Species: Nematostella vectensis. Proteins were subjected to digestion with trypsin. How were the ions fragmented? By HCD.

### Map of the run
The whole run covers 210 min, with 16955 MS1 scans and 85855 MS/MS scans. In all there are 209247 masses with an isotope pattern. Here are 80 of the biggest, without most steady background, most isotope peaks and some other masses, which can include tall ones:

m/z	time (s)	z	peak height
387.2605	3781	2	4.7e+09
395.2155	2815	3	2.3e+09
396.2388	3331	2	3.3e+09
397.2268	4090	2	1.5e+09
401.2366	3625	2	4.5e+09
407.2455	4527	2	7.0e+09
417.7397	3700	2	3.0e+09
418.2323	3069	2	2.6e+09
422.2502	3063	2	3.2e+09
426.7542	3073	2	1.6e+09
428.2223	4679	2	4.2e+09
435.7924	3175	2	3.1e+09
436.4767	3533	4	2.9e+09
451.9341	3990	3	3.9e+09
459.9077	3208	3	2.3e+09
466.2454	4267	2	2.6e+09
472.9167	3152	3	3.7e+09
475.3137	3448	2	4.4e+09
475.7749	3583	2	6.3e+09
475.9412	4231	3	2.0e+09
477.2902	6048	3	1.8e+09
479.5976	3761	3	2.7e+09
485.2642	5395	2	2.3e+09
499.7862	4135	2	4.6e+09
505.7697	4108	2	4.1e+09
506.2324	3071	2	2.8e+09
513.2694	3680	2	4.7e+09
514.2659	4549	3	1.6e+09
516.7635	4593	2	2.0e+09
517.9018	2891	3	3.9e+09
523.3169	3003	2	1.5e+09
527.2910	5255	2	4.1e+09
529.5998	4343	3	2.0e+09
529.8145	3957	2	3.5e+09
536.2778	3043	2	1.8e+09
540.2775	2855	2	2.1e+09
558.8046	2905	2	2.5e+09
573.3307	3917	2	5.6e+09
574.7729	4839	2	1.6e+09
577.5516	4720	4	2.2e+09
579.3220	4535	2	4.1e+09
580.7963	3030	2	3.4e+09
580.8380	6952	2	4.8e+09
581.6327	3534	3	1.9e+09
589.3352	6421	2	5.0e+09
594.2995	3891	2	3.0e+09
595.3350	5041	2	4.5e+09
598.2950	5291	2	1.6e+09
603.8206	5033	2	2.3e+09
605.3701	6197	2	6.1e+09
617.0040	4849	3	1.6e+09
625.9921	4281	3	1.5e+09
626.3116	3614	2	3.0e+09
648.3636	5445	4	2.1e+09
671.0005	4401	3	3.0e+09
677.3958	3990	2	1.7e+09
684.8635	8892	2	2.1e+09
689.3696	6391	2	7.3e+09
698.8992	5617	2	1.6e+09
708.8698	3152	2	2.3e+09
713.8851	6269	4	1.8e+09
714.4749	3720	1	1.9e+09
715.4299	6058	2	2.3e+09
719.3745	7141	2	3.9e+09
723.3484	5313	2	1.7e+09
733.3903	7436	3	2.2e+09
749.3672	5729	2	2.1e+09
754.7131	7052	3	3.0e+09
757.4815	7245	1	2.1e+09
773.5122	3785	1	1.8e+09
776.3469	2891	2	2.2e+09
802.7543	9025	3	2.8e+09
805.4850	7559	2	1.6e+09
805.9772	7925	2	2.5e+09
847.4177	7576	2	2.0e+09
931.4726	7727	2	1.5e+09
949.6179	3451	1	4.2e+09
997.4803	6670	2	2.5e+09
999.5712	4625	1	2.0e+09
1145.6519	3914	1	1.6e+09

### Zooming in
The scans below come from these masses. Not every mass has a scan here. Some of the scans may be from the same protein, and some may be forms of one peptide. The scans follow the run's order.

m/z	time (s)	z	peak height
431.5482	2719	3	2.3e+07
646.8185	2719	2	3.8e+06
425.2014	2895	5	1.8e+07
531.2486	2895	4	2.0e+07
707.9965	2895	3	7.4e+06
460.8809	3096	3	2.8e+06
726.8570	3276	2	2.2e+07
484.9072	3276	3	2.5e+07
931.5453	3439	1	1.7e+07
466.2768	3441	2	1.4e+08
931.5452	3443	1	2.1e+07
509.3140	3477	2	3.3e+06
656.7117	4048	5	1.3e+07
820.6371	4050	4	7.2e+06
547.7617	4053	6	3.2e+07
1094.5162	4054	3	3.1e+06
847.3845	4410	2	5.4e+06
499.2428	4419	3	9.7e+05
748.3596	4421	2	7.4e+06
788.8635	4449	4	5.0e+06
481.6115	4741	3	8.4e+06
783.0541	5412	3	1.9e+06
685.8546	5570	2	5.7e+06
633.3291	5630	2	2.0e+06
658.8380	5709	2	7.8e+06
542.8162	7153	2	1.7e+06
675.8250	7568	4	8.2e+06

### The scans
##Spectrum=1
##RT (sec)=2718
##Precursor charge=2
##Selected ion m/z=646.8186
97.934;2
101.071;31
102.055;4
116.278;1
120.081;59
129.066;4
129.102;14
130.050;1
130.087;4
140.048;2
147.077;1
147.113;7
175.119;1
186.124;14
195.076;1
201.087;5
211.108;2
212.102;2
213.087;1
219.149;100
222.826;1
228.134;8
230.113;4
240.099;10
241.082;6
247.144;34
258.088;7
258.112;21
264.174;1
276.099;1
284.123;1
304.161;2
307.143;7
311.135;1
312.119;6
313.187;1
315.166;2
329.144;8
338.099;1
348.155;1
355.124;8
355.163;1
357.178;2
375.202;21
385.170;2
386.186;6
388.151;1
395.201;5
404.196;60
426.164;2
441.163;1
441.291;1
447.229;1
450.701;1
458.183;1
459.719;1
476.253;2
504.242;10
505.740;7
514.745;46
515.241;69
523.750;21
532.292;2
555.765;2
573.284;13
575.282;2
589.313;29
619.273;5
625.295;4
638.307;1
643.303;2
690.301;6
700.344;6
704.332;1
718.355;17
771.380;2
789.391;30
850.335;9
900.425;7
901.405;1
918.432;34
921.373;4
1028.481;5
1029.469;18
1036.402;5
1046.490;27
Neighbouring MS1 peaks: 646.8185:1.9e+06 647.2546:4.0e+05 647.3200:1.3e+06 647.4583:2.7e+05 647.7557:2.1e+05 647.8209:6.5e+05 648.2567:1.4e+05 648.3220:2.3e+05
Best hit: FVQEAEGKPC[Carbamidomethyl]K
Confidence: firm
Alternative assignments: none
Fragment annotation:
- 219.149: a2
- 515.241: y9-NH3++
- 404.196: y3
- 120.081: F immonium
- 514.745: y9-H2O++
- 247.144: b2
- 918.432: y8
- 101.071: Q immonium
- 789.391: y7
- 589.313: y5
- 1046.490: y9
- 375.202: b3
- 523.750: y9++
- 1029.469: y9-NH3
- 718.355: y6
- 129.102: y1-H2O
- 186.124: internal-GK
- 573.284: y10++
- 504.242: b4
- 329.144: internal-QEA
- 228.134: internal-VQ
- 307.143: y2
- 900.425: y8-H2O
- 258.088: internal-PC[Carbamidomethyl]
- 147.113: y1
- 386.186: y3-H2O
- 700.344: y6-H2O
- 201.087: internal-EA
- 1028.481: y9-H2O
- 395.201: y7++
- 102.055: E immonium
- 130.087: y1-NH3
- 315.166: internal-EGK
- 575.282: b5
- 476.253: a4
- 532.292: y4
- 357.178: internal-VQE
- 771.380: y7-H2O
- 638.307: parent-NH3++
- 311.135: internal-QEA-H2O
- 901.405: y8-NH3
- 459.719: y8++
- 704.332: b6

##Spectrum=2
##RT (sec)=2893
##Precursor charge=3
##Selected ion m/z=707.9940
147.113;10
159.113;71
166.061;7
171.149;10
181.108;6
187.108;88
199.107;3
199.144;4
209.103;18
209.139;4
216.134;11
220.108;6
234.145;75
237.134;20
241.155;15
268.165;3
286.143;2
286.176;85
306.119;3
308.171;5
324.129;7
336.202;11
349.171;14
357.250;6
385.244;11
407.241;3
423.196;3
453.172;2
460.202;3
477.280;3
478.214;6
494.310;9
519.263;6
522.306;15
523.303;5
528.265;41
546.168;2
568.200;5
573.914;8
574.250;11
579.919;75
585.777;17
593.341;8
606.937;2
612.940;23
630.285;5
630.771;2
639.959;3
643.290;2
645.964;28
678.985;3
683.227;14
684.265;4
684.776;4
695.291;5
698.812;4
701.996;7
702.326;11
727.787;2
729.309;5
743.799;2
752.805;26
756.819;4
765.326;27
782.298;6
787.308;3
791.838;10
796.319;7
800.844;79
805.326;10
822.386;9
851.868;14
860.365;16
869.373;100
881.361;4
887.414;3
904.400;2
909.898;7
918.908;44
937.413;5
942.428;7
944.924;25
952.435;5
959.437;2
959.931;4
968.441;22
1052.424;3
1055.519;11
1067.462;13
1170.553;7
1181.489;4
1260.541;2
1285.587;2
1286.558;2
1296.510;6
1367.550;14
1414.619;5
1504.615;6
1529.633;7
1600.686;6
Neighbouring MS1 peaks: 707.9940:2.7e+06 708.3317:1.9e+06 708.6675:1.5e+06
Best hit: SVVVHADEDDLGRGGHEDSK
Confidence: good
Alternative assignments: none
Fragment annotation:
- 869.373: y16++
- 187.108: b2
- 286.176: b3
- 800.844: y15++
- 234.145: y2
- 159.113: a2
- 918.908: y17++
- 528.265: y10++
- 645.964: y18+++
- 765.326: y14++
- 944.924: b18++
- 612.940: y17+++
- 968.441: y18++
- 237.134: internal-VH
- 209.103: internal-HA
- 585.777: y11++
- 860.365: y16-H2O++
- 522.306: b5
- 349.171: y3
- 1067.462: b10
- 702.326: parent-NH3+++
- 385.244: b4
- 1055.519: y10
- 216.134: y2-H2O
- 336.202: internal-VVH
- 147.113: y1
- 791.838: y15-H2O++
- 171.149: internal-VV-CO
- 494.310: a5
- 593.341: b6
- 1529.633: y14
- 909.898: y17-H2O++
- 1170.553: y11
- 701.996: parent-H2O+++
- 324.129: internal-HAD
- 1600.686: y15
- 478.214: y4
- 519.263: y10-H2O++
- 181.108: internal-HA-CO
- 357.250: a4
- 729.309: y7
- 1414.619: y13
- 952.435: b9
- 308.171: internal-VHA
- 209.139: internal-VH-CO
- 199.144: internal-VV
- 959.931: y18-NH3++
- 756.819: y14-NH3++
- 698.812: y13-H2O++
- 887.414: b17++
- 268.165: b3-H2O
- 423.196: internal-VHAD
- 407.241: internal-VVHA
- 460.202: y4-H2O
- 678.985: y19+++
- 959.437: y18-H2O++
- 453.172: internal-HADE
- 643.290: y12++
- 1285.587: y12

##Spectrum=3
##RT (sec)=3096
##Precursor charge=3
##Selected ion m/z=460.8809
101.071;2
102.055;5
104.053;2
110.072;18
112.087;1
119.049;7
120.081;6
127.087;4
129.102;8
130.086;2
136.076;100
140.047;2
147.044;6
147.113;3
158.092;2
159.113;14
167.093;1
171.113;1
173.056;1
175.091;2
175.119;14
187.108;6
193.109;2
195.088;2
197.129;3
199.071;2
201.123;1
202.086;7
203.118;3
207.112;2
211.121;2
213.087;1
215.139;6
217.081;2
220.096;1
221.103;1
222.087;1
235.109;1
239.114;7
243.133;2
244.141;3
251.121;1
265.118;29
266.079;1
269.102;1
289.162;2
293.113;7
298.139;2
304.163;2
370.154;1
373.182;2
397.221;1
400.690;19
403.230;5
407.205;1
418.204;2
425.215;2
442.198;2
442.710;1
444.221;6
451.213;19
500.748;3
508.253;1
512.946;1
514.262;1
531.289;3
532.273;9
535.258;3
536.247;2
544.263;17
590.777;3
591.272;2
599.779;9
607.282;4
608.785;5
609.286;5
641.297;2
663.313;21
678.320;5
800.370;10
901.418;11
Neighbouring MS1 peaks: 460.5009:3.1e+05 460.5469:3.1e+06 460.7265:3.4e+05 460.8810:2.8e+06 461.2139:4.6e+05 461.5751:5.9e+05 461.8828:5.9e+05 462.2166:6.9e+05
Best hit: no confident match

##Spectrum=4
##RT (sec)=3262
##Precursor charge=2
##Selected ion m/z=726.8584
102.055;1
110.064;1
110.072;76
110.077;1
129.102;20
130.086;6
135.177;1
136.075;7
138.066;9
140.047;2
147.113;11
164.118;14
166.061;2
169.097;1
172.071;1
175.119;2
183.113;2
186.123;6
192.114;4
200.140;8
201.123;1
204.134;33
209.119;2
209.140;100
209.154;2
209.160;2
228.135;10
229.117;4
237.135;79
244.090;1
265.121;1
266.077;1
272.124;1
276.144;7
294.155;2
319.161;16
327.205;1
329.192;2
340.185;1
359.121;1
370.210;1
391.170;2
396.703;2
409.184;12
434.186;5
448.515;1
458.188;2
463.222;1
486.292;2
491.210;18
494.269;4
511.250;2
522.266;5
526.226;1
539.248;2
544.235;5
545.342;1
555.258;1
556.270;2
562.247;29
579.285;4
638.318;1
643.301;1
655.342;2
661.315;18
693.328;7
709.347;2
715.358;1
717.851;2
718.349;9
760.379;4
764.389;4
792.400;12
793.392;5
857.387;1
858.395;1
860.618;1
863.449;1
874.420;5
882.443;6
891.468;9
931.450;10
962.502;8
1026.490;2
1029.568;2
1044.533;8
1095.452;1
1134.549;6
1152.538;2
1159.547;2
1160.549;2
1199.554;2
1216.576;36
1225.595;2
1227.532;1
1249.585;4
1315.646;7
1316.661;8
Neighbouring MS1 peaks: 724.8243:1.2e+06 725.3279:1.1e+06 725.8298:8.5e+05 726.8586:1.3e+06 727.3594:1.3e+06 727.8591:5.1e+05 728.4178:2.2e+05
Best hit: HVGDLGNVVAGDDGK
Confidence: firm
Alternative assignments: none
Fragment annotation:
- 209.140: a2
- 237.135: b2
- 110.072: H immonium
- 1216.576: y13
- 204.134: y2
- 562.247: y6
- 129.102: y1-H2O
- 661.315: y7
- 491.210: y5
- 319.161: y3
- 792.400: b8
- 409.184: b4
- 147.113: y1
- 228.135: internal-VAG
- 931.450: y10
- 891.468: b9
- 718.349: parent-NH3++
- 962.502: b10
- 1044.533: y11
- 1316.661: y14 13C
- 276.144: b3-H2O
- 1315.646: y14
- 693.328: b7
- 186.123: y2-H2O
- 130.086: y1-NH3
- 1134.549: b12
- 544.235: y6-H2O
- 522.266: b5
- 874.420: y9
- 434.186: y4
- 579.285: b6
- 1249.585: b13
- 229.117: internal-DL
- 760.379: y8
- 494.269: a5
- 396.703: b8++
- 391.170: b4-H2O
- 1160.549: y12 13C
- 1199.554: y13-NH3
- 1159.547: y12
- 717.851: parent-H2O++
- 294.155: b3
- 201.123: internal-DL-CO
- 643.301: y7-H2O
- 359.121: internal-AGDD
- 272.124: internal-VGD
- 172.071: internal-GN
- 244.090: internal-AGD
- 370.210: internal-GNVV
- 327.205: internal-VVAG

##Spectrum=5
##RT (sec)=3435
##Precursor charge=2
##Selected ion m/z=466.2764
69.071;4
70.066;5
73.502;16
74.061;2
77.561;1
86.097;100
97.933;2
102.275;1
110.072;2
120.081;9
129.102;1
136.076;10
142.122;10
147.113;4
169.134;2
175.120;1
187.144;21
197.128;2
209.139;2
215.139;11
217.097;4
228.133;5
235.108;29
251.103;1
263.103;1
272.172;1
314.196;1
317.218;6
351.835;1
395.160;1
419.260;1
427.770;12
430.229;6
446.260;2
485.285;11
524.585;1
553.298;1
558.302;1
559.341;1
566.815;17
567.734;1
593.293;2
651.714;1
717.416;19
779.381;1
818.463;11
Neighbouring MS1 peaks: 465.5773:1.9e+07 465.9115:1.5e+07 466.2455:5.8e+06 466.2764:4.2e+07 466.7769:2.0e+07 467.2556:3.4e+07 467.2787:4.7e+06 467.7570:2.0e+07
Best hit: ITGTIEGLK
Confidence: firm
Alternative assignments: none
Fragment annotation:
- 86.097: L/I immonium
- 187.144: a2
- 717.416: y7
- 215.139: b2
- 818.463: y8
- 317.218: y3
- 147.113: y1
- 74.061: T immonium
- 446.260: y4
- 197.128: b2-H2O
- 129.102: y1-H2O
- 559.341: y5

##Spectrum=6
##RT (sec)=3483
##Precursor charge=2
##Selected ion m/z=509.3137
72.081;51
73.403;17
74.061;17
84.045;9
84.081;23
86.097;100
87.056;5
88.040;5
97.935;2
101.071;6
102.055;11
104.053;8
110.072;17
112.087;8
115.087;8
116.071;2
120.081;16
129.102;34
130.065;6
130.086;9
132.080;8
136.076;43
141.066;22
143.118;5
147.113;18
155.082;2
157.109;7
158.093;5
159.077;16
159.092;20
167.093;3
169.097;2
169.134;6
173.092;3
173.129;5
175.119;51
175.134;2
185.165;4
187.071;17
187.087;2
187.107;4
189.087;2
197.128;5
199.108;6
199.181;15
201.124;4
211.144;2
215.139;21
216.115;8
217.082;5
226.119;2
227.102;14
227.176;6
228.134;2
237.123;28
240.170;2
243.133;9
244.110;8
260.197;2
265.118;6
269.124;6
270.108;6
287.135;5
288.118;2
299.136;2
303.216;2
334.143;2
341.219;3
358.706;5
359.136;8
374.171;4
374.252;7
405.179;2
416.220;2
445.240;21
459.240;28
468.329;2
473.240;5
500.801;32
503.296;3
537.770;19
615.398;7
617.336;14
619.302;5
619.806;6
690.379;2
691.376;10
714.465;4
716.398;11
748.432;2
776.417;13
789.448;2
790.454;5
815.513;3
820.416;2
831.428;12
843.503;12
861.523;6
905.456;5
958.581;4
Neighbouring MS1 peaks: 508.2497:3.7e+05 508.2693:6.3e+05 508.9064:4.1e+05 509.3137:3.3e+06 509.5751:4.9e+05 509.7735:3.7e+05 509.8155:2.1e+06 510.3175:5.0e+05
Best hit: RLVVFVER
Confidence: firm
Alternative assignments: none
Fragment annotation:
- 86.097: L/I immonium
- 175.119: y1
- 72.081: V immonium
- 500.801: parent-NH3++
- 120.081: F immonium
- 843.503: b7
- 102.055: E immonium
- 84.045: E-H2O immonium
- 112.087: R-NH3 immonium
- 157.109: y1-H2O
- 615.398: b5
- 861.523: y7
- 158.093: y1-NH3
- 287.135: y2-NH3
- 714.465: b6
- 815.513: a7
- 468.329: b4
- 748.432: y6

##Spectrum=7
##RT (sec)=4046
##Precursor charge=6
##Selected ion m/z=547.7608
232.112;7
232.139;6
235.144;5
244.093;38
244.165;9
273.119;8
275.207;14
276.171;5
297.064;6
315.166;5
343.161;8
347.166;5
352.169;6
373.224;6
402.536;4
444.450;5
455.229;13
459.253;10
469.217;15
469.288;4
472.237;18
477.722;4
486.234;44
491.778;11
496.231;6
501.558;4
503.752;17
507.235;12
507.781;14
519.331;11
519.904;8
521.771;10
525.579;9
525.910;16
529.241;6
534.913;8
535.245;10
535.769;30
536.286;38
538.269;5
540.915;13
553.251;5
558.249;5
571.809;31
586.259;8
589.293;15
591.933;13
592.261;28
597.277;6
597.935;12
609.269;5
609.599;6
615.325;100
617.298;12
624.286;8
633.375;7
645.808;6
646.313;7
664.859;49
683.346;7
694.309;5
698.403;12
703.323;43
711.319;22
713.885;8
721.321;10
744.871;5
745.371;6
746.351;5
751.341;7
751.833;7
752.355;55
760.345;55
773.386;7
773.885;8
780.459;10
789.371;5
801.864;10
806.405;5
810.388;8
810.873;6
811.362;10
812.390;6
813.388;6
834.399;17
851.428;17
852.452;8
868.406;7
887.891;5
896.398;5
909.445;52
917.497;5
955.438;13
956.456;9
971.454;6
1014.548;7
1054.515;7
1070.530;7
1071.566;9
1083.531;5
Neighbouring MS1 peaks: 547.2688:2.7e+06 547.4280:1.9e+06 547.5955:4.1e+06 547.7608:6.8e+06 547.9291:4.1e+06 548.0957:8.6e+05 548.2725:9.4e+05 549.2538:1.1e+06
Best hit: AGNHGFHIHVYGDNTNGC[Carbamidomethyl]VSAGPHFNPFKK selected as M+2
Confidence: good
Alternative assignments: AGNHGFHIHVYGDNTN[Deamidated]GC[Carbamidomethyl]VSAGPHFNPFKK selected as M+1 [speculative]
Fragment annotation, taking the likeliest candidate:
- 615.325: y11++
- 760.345: b14++
- 664.859: y12++
- 486.234: b9++
- 703.323: b13++
- 536.286: y9++
- 571.809: y10++
- 535.769: b10++
- 834.399: b8
- 469.217: b13+++
- 275.207: y2
- 507.781: y8++
- 540.915: b15+++
- 507.235: b14+++
- 617.298: b11++
- 597.935: b17+++
- 519.331: y4
- 721.321: b7
- 459.253: y7++
- 801.864: b15-H2O++
- 1071.566: y9
- 273.119: internal-TNG
- 773.885: y14++ 13C
- 751.833: b14-NH3++
- 646.313: b12++ 13C
- 751.341: b14-H2O++
- 1070.530: b10
- 1014.548: y8
- 633.375: y5
- 773.386: y14++
- 645.808: b12++
- 971.454: b9
- 496.231: internal-PHFN
- 373.224: internal-PFK
- 810.873: b15++
- 745.371: y13++ 13C
- 744.871: y13++
- 896.398: b17++
- 887.891: b17-NH3++
- 315.166: internal-VSAG
- 806.405: a8
- 276.171: internal-FK
- 917.497: y7
- 694.309: b13-H2O++
- 477.722: b9-NH3++

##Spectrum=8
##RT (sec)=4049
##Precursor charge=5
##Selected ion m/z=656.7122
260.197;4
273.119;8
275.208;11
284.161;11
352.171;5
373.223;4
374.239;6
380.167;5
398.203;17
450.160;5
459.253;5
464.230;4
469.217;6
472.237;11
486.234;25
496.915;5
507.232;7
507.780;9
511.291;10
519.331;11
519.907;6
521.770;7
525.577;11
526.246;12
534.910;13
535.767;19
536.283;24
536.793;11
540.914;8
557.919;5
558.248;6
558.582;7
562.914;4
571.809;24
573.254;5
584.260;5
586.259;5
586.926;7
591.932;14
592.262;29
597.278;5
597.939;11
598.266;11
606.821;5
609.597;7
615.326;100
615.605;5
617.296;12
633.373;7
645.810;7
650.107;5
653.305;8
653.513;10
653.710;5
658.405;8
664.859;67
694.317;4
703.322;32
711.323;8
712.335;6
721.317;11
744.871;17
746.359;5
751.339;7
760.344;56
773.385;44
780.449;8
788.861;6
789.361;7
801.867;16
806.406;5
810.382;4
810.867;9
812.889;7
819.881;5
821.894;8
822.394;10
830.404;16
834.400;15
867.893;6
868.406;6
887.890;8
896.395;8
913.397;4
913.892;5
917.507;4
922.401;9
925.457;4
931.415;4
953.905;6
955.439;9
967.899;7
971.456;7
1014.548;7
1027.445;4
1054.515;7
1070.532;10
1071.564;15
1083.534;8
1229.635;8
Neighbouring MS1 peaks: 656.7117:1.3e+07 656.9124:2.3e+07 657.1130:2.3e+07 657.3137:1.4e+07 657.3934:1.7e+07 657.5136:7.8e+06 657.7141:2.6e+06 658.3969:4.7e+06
Best hit: AGNHGFHIHVYGDNTNGC[Carbamidomethyl]VSAGPHFNPFKK
Confidence: firm
Alternative assignments: none
Fragment annotation:
- 615.326: y11++
- 664.859: y12++
- 760.344: b14++
- 773.385: y14++
- 703.322: b13++
- 486.234: b9++
- 536.283: y9++
- 571.809: y10++
- 535.767: b10++
- 744.871: y13++
- 801.867: b15-H2O++
- 830.404: y15++
- 1071.564: y9
- 834.400: b8
- 617.296: b11++
- 275.208: y2
- 597.939: b17+++
- 721.317: b7
- 519.331: y4
- 822.394: y15-NH3++ 13C
- 1070.532: b10
- 810.867: b15++
- 507.780: y8++
- 896.395: b17++
- 653.305: parent-NH3^5
- 1229.635: y11
- 540.914: b15+++
- 273.119: internal-TNG
- 821.894: y15-NH3++
- 780.449: y6
- 887.890: b17-NH3++
- 971.456: b9
- 967.899: b18-NH3++
- 1014.548: y8
- 751.339: b14-H2O++
- 633.373: y5
- 645.810: b12++
- 507.232: b14+++
- 867.893: b16++
- 469.217: b13+++
- 606.821: y11-NH3++
- 380.167: b4
- 352.171: a4
- 584.260: b6
- 806.406: a8
- 450.160: internal-YGDN
- 496.915: y13+++
- 459.253: y7++
- 373.223: internal-PFK
- 694.317: b13-H2O++
- 917.507: y7

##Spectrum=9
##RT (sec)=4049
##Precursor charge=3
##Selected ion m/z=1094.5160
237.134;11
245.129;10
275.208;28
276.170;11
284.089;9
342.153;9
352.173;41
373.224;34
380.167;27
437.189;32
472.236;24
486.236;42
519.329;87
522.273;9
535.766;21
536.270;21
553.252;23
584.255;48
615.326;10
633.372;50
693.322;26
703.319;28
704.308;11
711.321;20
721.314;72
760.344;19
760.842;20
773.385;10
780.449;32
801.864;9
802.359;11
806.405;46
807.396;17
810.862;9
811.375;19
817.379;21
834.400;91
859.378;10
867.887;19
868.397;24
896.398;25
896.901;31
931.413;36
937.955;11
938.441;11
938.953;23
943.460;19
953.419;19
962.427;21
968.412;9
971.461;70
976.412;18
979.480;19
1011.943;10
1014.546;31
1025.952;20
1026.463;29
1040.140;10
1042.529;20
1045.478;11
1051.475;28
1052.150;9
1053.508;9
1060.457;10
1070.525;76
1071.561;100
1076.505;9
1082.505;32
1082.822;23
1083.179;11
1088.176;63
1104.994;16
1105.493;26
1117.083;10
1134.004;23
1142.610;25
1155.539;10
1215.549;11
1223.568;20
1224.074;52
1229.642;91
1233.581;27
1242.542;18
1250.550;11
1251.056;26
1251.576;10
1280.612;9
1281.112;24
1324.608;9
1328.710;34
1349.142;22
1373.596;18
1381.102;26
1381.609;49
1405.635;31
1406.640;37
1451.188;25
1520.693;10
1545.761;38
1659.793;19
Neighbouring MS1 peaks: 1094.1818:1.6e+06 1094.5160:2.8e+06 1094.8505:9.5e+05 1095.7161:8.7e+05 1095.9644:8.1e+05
Best hit: AGNHGFHIHVYGDNTNGC[Carbamidomethyl]VSAGPHFNPFKK selected as M+2
Confidence: firm
Alternative assignments: none
Fragment annotation:
- 1071.561: y9
- 834.400: b8
- 1229.642: y11
- 519.329: y4
- 1070.525: b10
- 721.314: b7
- 971.461: b9
- 1088.176: parent-NH3+++
- 1224.074: y22++ 13C
- 633.372: y5
- 1381.609: b26++ 13C
- 584.255: b6
- 806.405: a8
- 486.236: b9++
- 352.173: a4
- 1545.761: y14
- 1406.640: b13 13C
- 1328.710: y12
- 373.224: internal-PFK
- 437.189: b5
- 780.449: y6
- 896.901: b17++ 13C
- 1405.635: b13
- 1014.546: y8
- 1026.463: b19++ 13C
- 703.319: b13++
- 275.208: y2
- 380.167: b4
- 1233.581: b11
- 1105.493: y20++
- 693.322: a7
- 1381.102: b26++
- 1251.056: b24++ 13C
- 896.398: b17++
- 1142.610: y10
- 536.270: b10++ 13C
- 817.379: b8-NH3
- 535.766: b10++
- 760.842: b14++ 13C
- 1042.529: a10
- 1025.952: b19++
- 1223.568: y22++
- 867.887: b16++
- 1659.793: y15
- 760.344: b14++
- 943.460: a9
- 976.412: b18++
- 1104.994: b21++
- 802.359: b15-NH3++
- 276.170: internal-FK
- 937.955: y17++
- 1250.550: b24++
- 237.134: internal-HV
- 773.385: y14++
- 1060.457: b20-H2O++
- 859.378: b16-NH3++
- 615.326: y11++
- 245.129: internal-PF
- 801.864: b15-H2O++
- 342.153: internal-HGF
- 810.862: b15++
- 1053.508: b10-NH3

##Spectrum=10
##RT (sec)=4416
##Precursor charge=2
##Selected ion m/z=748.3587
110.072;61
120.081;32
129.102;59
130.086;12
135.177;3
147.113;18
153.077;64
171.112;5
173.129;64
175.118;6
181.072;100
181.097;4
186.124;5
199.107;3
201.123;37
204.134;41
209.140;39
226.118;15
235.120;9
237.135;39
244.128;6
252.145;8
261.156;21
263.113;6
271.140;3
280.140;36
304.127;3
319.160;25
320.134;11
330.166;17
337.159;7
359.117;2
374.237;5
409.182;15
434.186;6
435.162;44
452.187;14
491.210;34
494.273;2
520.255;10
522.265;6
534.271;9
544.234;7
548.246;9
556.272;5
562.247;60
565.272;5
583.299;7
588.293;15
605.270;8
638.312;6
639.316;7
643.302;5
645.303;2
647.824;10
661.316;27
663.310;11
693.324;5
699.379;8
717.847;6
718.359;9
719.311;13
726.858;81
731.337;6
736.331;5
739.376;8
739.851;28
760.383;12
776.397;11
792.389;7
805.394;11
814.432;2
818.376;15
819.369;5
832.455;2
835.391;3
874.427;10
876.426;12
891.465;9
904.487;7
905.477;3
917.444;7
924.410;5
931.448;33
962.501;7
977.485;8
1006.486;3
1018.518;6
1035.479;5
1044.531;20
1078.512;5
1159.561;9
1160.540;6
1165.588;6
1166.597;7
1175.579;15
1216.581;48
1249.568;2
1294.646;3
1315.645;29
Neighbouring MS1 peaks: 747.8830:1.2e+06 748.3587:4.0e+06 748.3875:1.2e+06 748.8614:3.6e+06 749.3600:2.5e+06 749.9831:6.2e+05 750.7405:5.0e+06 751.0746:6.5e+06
Relative to scan 4, this peptide measures about 43.00 Da heavier. Recurring here: that scan's y7, y8, y9, y10, y11, y12, y13 and y14. Shifted by that mass: that scan's b2 to 280.140, b3 to 337.159, b4 to 452.187, b5 to 565.272, b7 to 736.331.
Best hit: [Carbamyl]-HVGDLGNVVAGDDGK
Confidence: good
Alternative assignments: none
Fragment annotation:
- 181.072: b1
- 153.077: a1
- 110.072: H immonium
- 562.247: y6
- 129.102: y1-H2O
- 1216.581: y13
- 204.134: y2
- 280.140: b2
- 491.210: y5
- 931.448: y10
- 1315.645: y14
- 739.851: parent-NH3++
- 661.316: y7
- 319.160: y3
- 1044.531: y11
- 147.113: y1
- 818.376: b8-NH3
- 452.187: b4
- 719.311: b7-NH3
- 130.086: y1-NH3
- 760.383: y8
- 874.427: y9
- 1159.561: y12
- 252.145: a2
- 917.444: b9-NH3
- 544.234: y6-H2O
- 337.159: b3
- 434.186: y4
- 1160.540: b12-NH3
- 171.112: internal-LG
- 736.331: b7
- 643.302: y7-H2O
- 186.124: y2-H2O
- 565.272: b5
- 271.140: internal-GNV
- 359.117: internal-AGDD

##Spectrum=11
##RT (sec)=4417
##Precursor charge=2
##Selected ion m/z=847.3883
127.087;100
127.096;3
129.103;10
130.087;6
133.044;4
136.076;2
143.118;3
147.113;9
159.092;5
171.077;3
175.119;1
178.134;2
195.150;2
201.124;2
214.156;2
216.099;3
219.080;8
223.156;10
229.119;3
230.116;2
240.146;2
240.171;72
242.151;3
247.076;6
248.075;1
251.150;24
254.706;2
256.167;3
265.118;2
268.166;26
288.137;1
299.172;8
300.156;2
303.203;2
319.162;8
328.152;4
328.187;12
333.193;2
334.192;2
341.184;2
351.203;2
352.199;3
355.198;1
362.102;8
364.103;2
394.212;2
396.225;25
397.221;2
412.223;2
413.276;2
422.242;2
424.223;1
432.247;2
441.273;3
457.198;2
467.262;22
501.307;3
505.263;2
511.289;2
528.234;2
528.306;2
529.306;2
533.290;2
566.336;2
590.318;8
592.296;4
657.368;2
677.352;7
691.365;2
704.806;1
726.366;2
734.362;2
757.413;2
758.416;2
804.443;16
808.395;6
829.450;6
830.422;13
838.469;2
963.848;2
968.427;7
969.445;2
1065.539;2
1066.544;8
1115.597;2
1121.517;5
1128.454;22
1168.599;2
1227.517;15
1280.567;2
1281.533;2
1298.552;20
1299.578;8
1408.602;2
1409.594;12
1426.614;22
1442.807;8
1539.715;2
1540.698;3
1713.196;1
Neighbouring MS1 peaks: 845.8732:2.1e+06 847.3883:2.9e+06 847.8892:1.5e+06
Best hit: [Carbamidomethyl]-PIQAVC[Carbamidomethyl]C[Carbamidomethyl]MSGTEGVK
Confidence: fair
Alternative assignments: none
Fragment annotation:
- 127.087: a1
- 240.171: a2
- 268.166: b2
- 396.225: b3
- 467.262: b4
- 1426.614: y13
- 1128.454: y10
- 1298.552: y12
- 1227.517: y11
- 1409.594: y13-NH3
- 129.103: y1-H2O
- 147.113: y1
- 299.172: internal-QAV
- 590.318: y6
- 219.080: internal-MS
- 968.427: y9
- 677.352: y7
- 808.395: y8
- 130.087: y1-NH3
- 133.044: C(cam) immonium
- 242.151: internal-IQ
- 566.336: b5
- 1539.715: y14
- 303.203: y3
- 533.290: y5
- 726.366: b6
- 1408.602: y13-H2O
- 214.156: internal-IQ-CO
- 1281.533: y12-NH3
- 1280.567: y12-H2O
- 432.247: y4
- 704.806: y13-H2O++

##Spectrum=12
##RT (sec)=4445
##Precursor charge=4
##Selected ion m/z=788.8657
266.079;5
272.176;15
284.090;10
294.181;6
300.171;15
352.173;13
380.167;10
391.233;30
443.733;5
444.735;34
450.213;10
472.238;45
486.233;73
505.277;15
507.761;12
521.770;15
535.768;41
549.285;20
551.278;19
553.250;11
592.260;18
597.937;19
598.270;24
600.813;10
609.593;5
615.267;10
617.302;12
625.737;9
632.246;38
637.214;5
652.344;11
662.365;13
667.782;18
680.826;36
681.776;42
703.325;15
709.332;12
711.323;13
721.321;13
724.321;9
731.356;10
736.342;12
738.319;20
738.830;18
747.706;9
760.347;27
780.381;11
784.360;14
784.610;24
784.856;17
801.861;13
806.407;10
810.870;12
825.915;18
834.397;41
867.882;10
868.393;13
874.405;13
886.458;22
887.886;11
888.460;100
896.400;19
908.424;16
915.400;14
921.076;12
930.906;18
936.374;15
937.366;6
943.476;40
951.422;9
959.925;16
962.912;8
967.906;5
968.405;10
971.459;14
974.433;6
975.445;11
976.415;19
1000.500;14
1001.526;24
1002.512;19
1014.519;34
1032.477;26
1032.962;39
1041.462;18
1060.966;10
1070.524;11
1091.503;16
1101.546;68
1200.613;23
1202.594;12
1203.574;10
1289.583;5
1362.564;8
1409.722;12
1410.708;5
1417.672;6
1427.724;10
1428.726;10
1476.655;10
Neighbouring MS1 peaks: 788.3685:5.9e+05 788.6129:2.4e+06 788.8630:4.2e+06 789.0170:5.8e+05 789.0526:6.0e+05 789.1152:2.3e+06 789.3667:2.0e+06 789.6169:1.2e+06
Best hit: AGNHGFHIHVYGDNTNGC[Carbamidomethyl]VSAGPHFNPFK selected as M+1
Confidence: firm
Alternative assignments: none
Fragment annotation:
- 486.233: b9++
- 1101.546: y10
- 472.238: y8++
- 834.397: b8
- 535.768: b10++
- 943.476: y8
- 680.826: y12++
- 1014.519: y9
- 391.233: y3
- 760.347: b14++
- 784.610: parent-NH3++++ 13C
- 598.270: b17+++ 13C
- 1200.613: y11
- 886.458: y7
- 597.937: b17+++
- 896.400: b17++
- 976.415: b18++
- 551.278: y10++
- 1041.462: y19++
- 784.856: parent-NH3++++ 13C2
- 959.925: y18++
- 703.325: b13++
- 505.277: y4
- 971.459: b9
- 784.360: parent-NH3++++
- 352.173: a4
- 721.321: b7
- 801.861: b15-H2O++
- 921.076: b26+++
- 810.870: b15++
- 709.332: y13++
- 617.302: b11++
- 507.761: y9++
- 1070.524: b10
- 887.886: b17-NH3++
- 652.344: y5
- 600.813: y11++
- 806.407: a8
- 968.405: b18-NH3++ 13C
- 380.167: b4
- 1060.966: b20-NH3++
- 867.882: b16++
- 951.422: y18-NH3++
- 294.181: y2
- 1417.672: y13
- 967.906: b18-NH3++
- 443.733: y7++

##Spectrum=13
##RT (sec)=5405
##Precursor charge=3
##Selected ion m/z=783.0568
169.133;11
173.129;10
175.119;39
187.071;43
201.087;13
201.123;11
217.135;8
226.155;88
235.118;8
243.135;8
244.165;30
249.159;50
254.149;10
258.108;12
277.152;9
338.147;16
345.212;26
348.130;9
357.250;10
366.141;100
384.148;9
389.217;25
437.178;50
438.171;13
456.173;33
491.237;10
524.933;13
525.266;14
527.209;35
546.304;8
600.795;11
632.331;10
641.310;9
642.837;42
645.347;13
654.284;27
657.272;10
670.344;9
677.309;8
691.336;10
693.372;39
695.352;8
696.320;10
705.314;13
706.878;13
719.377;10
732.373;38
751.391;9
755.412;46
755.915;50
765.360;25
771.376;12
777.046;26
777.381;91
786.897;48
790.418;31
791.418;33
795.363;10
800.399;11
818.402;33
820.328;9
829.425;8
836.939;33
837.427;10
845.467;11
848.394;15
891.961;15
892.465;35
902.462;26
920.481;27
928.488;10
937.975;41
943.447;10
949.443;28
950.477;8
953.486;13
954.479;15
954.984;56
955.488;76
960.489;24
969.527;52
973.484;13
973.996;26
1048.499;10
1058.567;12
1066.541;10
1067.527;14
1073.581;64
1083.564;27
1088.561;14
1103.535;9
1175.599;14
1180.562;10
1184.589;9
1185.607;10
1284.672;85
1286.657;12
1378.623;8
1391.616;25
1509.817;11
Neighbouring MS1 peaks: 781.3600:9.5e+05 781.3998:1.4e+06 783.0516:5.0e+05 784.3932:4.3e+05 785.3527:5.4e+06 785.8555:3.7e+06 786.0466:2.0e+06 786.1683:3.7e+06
Best hit: QSGEAAMYPKPVQDLSGWQVR
Confidence: firm
Alternative assignments: none
Fragment annotation:
- 777.381: parent-NH3+++
- 1284.672: y11
- 755.915: y13++ 13C
- 755.412: y13++
- 642.837: y11++
- 937.975: y16++
- 175.119: y1
- 732.373: y6
- 527.209: b6-NH3
- 456.173: b5-NH3
- 836.939: y14++
- 777.046: parent-H2O+++
- 902.462: y15++
- 389.217: internal-YPK
- 960.489: y8
- 1088.561: y9
- 645.347: y5
- 973.484: y17++
- 706.878: y12++
- 258.108: internal-GEA
- 1509.817: y13
- 845.467: y7
- 943.447: y8-NH3
- 657.272: b7-H2O
- 1066.541: y19++
- 820.328: b8-H2O
- 384.148: b4-H2O

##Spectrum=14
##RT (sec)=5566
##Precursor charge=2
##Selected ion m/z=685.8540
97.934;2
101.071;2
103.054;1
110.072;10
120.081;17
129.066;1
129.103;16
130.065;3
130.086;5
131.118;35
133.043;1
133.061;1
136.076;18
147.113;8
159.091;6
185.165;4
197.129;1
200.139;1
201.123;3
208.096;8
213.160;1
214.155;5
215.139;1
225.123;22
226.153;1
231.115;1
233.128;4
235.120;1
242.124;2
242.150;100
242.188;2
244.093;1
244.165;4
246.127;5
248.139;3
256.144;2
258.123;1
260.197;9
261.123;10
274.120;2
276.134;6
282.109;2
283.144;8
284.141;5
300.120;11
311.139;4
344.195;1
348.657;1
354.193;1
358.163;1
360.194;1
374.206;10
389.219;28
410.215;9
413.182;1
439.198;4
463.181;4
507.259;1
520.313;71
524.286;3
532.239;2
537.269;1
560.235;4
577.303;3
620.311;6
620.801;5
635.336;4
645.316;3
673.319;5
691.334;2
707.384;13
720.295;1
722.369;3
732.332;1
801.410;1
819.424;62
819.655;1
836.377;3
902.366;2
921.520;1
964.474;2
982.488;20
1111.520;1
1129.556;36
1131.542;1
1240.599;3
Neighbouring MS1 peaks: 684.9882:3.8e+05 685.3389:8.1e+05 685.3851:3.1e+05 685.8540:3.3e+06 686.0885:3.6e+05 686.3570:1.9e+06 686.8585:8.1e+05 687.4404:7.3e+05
Best hit: IQFYPSDPYLK
Confidence: firm
Alternative assignments: none
Fragment annotation:
- 242.150: b2
- 520.313: y4
- 819.424: y7
- 1129.556: y9
- 389.219: b3
- 225.123: b2-NH3
- 982.488: y8
- 136.076: Y immonium
- 120.081: F immonium
- 129.103: y1-H2O
- 300.120: internal-PSD
- 261.123: internal-YP
- 374.206: internal-PYL
- 410.215: y7++
- 260.197: y2
- 147.113: y1
- 283.144: internal-FY-CO
- 276.134: internal-QF
- 620.311: y10-H2O++
- 130.086: y1-NH3
- 673.319: internal-PSDPYL
- 620.801: y10-NH3++
- 214.155: a2
- 560.235: internal-PSDPY
- 439.198: internal-QFY
- 311.139: internal-FY
- 233.128: internal-YP-CO
- 463.181: internal-YPSD
- 635.336: y5
- 248.139: internal-QF-CO
- 722.369: y6
- 1240.599: y10-NH3
- 242.188: y2-H2O
- 101.071: Q immonium
- 964.474: y8-H2O
- 282.109: internal-PSD-H2O
- 1111.520: b9
- 801.410: y7-H2O

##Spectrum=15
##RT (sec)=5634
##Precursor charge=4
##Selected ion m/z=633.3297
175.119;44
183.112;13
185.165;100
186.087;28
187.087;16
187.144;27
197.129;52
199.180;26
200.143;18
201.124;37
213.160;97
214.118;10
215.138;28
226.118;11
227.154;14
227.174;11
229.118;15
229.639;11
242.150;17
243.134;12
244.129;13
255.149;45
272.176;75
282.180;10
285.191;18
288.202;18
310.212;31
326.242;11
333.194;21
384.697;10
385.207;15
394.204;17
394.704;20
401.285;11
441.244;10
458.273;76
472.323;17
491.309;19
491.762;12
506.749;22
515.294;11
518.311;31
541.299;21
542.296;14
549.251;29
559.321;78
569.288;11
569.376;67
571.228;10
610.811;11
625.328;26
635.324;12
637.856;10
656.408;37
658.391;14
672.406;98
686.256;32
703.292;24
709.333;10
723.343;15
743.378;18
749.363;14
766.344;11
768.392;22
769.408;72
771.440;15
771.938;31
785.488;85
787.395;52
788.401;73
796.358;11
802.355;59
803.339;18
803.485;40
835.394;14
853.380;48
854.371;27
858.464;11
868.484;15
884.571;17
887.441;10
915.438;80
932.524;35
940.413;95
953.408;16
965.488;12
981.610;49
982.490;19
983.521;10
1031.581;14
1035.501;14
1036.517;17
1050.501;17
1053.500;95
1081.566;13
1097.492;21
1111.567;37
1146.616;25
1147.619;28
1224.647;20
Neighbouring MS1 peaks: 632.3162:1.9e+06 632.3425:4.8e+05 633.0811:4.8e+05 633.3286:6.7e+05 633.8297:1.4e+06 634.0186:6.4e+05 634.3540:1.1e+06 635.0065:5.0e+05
Best hit: no confident match

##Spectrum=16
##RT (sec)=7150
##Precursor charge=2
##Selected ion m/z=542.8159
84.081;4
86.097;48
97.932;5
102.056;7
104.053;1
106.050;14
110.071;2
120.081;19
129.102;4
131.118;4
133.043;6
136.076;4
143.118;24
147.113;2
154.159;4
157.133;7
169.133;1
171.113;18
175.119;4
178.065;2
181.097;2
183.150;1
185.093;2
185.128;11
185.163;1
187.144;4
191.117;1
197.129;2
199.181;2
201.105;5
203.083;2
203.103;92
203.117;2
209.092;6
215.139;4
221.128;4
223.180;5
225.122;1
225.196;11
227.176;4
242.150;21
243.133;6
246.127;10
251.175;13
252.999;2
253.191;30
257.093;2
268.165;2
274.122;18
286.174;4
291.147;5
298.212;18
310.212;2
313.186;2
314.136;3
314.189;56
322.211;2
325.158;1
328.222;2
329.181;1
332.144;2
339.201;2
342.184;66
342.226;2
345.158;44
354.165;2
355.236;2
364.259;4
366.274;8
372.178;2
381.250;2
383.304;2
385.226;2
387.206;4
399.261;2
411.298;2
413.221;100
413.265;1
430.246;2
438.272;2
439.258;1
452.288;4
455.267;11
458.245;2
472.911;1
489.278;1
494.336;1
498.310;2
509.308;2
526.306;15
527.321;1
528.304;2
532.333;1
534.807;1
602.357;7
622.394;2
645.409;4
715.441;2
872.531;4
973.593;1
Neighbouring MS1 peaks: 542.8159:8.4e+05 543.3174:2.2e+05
Best hit: GIAIATLIEPS
Confidence: firm
Alternative assignments: none
Fragment annotation:
- 203.103: y2
- 86.097: L/I immonium
- 143.118: a2
- 242.150: b3
- 298.212: internal-IAI
- 171.113: b2
- 106.050: y1
- 102.056: E immonium
- 286.174: internal-IAT
- 314.136: y3-H2O
- 509.308: b6-H2O
- 268.165: internal-IAT-H2O
- 622.394: b7-H2O
- 355.236: b4
- 399.261: internal-IATL
- 310.212: internal-TLI-H2O
- 332.144: y3
- 328.222: internal-TLI
- 185.093: y2-H2O
- 527.321: b6

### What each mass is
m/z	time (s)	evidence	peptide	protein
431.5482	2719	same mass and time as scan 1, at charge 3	FVQEAEGKPC[Carbamidomethyl]K	Superoxide dismutase [Cu-Zn] (A7S2P2)
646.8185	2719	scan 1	FVQEAEGKPC[Carbamidomethyl]K	Superoxide dismutase [Cu-Zn] (A7S2P2)
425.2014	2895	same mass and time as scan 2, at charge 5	SVVVHADEDDLGRGGHEDSK	Superoxide dismutase [Cu-Zn] (A7S2P2)
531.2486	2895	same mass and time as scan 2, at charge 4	SVVVHADEDDLGRGGHEDSK	Superoxide dismutase [Cu-Zn] (A7S2P2)
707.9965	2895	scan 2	SVVVHADEDDLGRGGHEDSK	Superoxide dismutase [Cu-Zn] (A7S2P2)
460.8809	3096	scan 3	no label	-
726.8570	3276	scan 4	HVGDLGNVVAGDDGK	Superoxide dismutase [Cu-Zn] (A7S2P2)
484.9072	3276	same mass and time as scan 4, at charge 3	HVGDLGNVVAGDDGK	Superoxide dismutase [Cu-Zn] (A7S2P2)
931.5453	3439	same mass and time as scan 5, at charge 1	ITGTIEGLK	Superoxide dismutase [Cu-Zn] (A7S2P2)
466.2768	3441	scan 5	ITGTIEGLK	Superoxide dismutase [Cu-Zn] (A7S2P2)
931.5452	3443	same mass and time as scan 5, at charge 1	ITGTIEGLK	Superoxide dismutase [Cu-Zn] (A7S2P2)
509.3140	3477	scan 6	RLVVFVER	RCC1-like domain-containing protein (A7RL61)
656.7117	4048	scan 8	AGNHGFHIHVYGDNTNGC[Carbamidomethyl]VSAGPHFNPFKK	Superoxide dismutase [Cu-Zn] (A7S2P2)
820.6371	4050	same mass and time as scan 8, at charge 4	AGNHGFHIHVYGDNTNGC[Carbamidomethyl]VSAGPHFNPFKK	Superoxide dismutase [Cu-Zn] (A7S2P2)
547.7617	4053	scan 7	AGNHGFHIHVYGDNTNGC[Carbamidomethyl]VSAGPHFNPFKK selected as M+2	Superoxide dismutase [Cu-Zn] (A7S2P2)
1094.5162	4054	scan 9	AGNHGFHIHVYGDNTNGC[Carbamidomethyl]VSAGPHFNPFKK selected as M+2	Superoxide dismutase [Cu-Zn] (A7S2P2)
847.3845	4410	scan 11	[Carbamidomethyl]-PIQAVC[Carbamidomethyl]C[Carbamidomethyl]MSGTEGVK (uncertain)	Superoxide dismutase [Cu-Zn] (A7S2P2), if the peptide is right
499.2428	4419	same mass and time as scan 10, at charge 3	[Carbamyl]-HVGDLGNVVAGDDGK	Superoxide dismutase [Cu-Zn] (A7S2P2)
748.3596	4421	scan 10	[Carbamyl]-HVGDLGNVVAGDDGK	Superoxide dismutase [Cu-Zn] (A7S2P2)
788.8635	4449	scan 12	AGNHGFHIHVYGDNTNGC[Carbamidomethyl]VSAGPHFNPFK selected as M+1	Superoxide dismutase [Cu-Zn] (A7S2P2)
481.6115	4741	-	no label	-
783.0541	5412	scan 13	QSGEAAMYPKPVQDLSGWQVR	RCC1-like domain-containing protein (A7RL61)
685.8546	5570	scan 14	IQFYPSDPYLK	Glutathione S-transferase omega (A7RUN2)
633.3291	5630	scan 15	no label	-
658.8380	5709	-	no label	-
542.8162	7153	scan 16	GIAIATLIEPS	NAD(P)-binding domain-containing protein (A7SUR8)
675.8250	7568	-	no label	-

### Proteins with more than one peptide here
- Scans 1, 2, 4, 5, 7, 8, 9, 10 and 12: 6 peptides of Superoxide dismutase [Cu-Zn] (NEMVEDRAFT_v1g165732, A7S2P2). These scans cover residues 21-70, 81-95 and 117-136 of its 156 residues. Scan 11 may belong here too.
- Scans 6 and 13: 2 peptides of RCC1-like domain-containing protein (NEMVEDRAFT_v1g179224, A7RL61). These scans cover residues 276-283 and 376-396 of its 487 residues.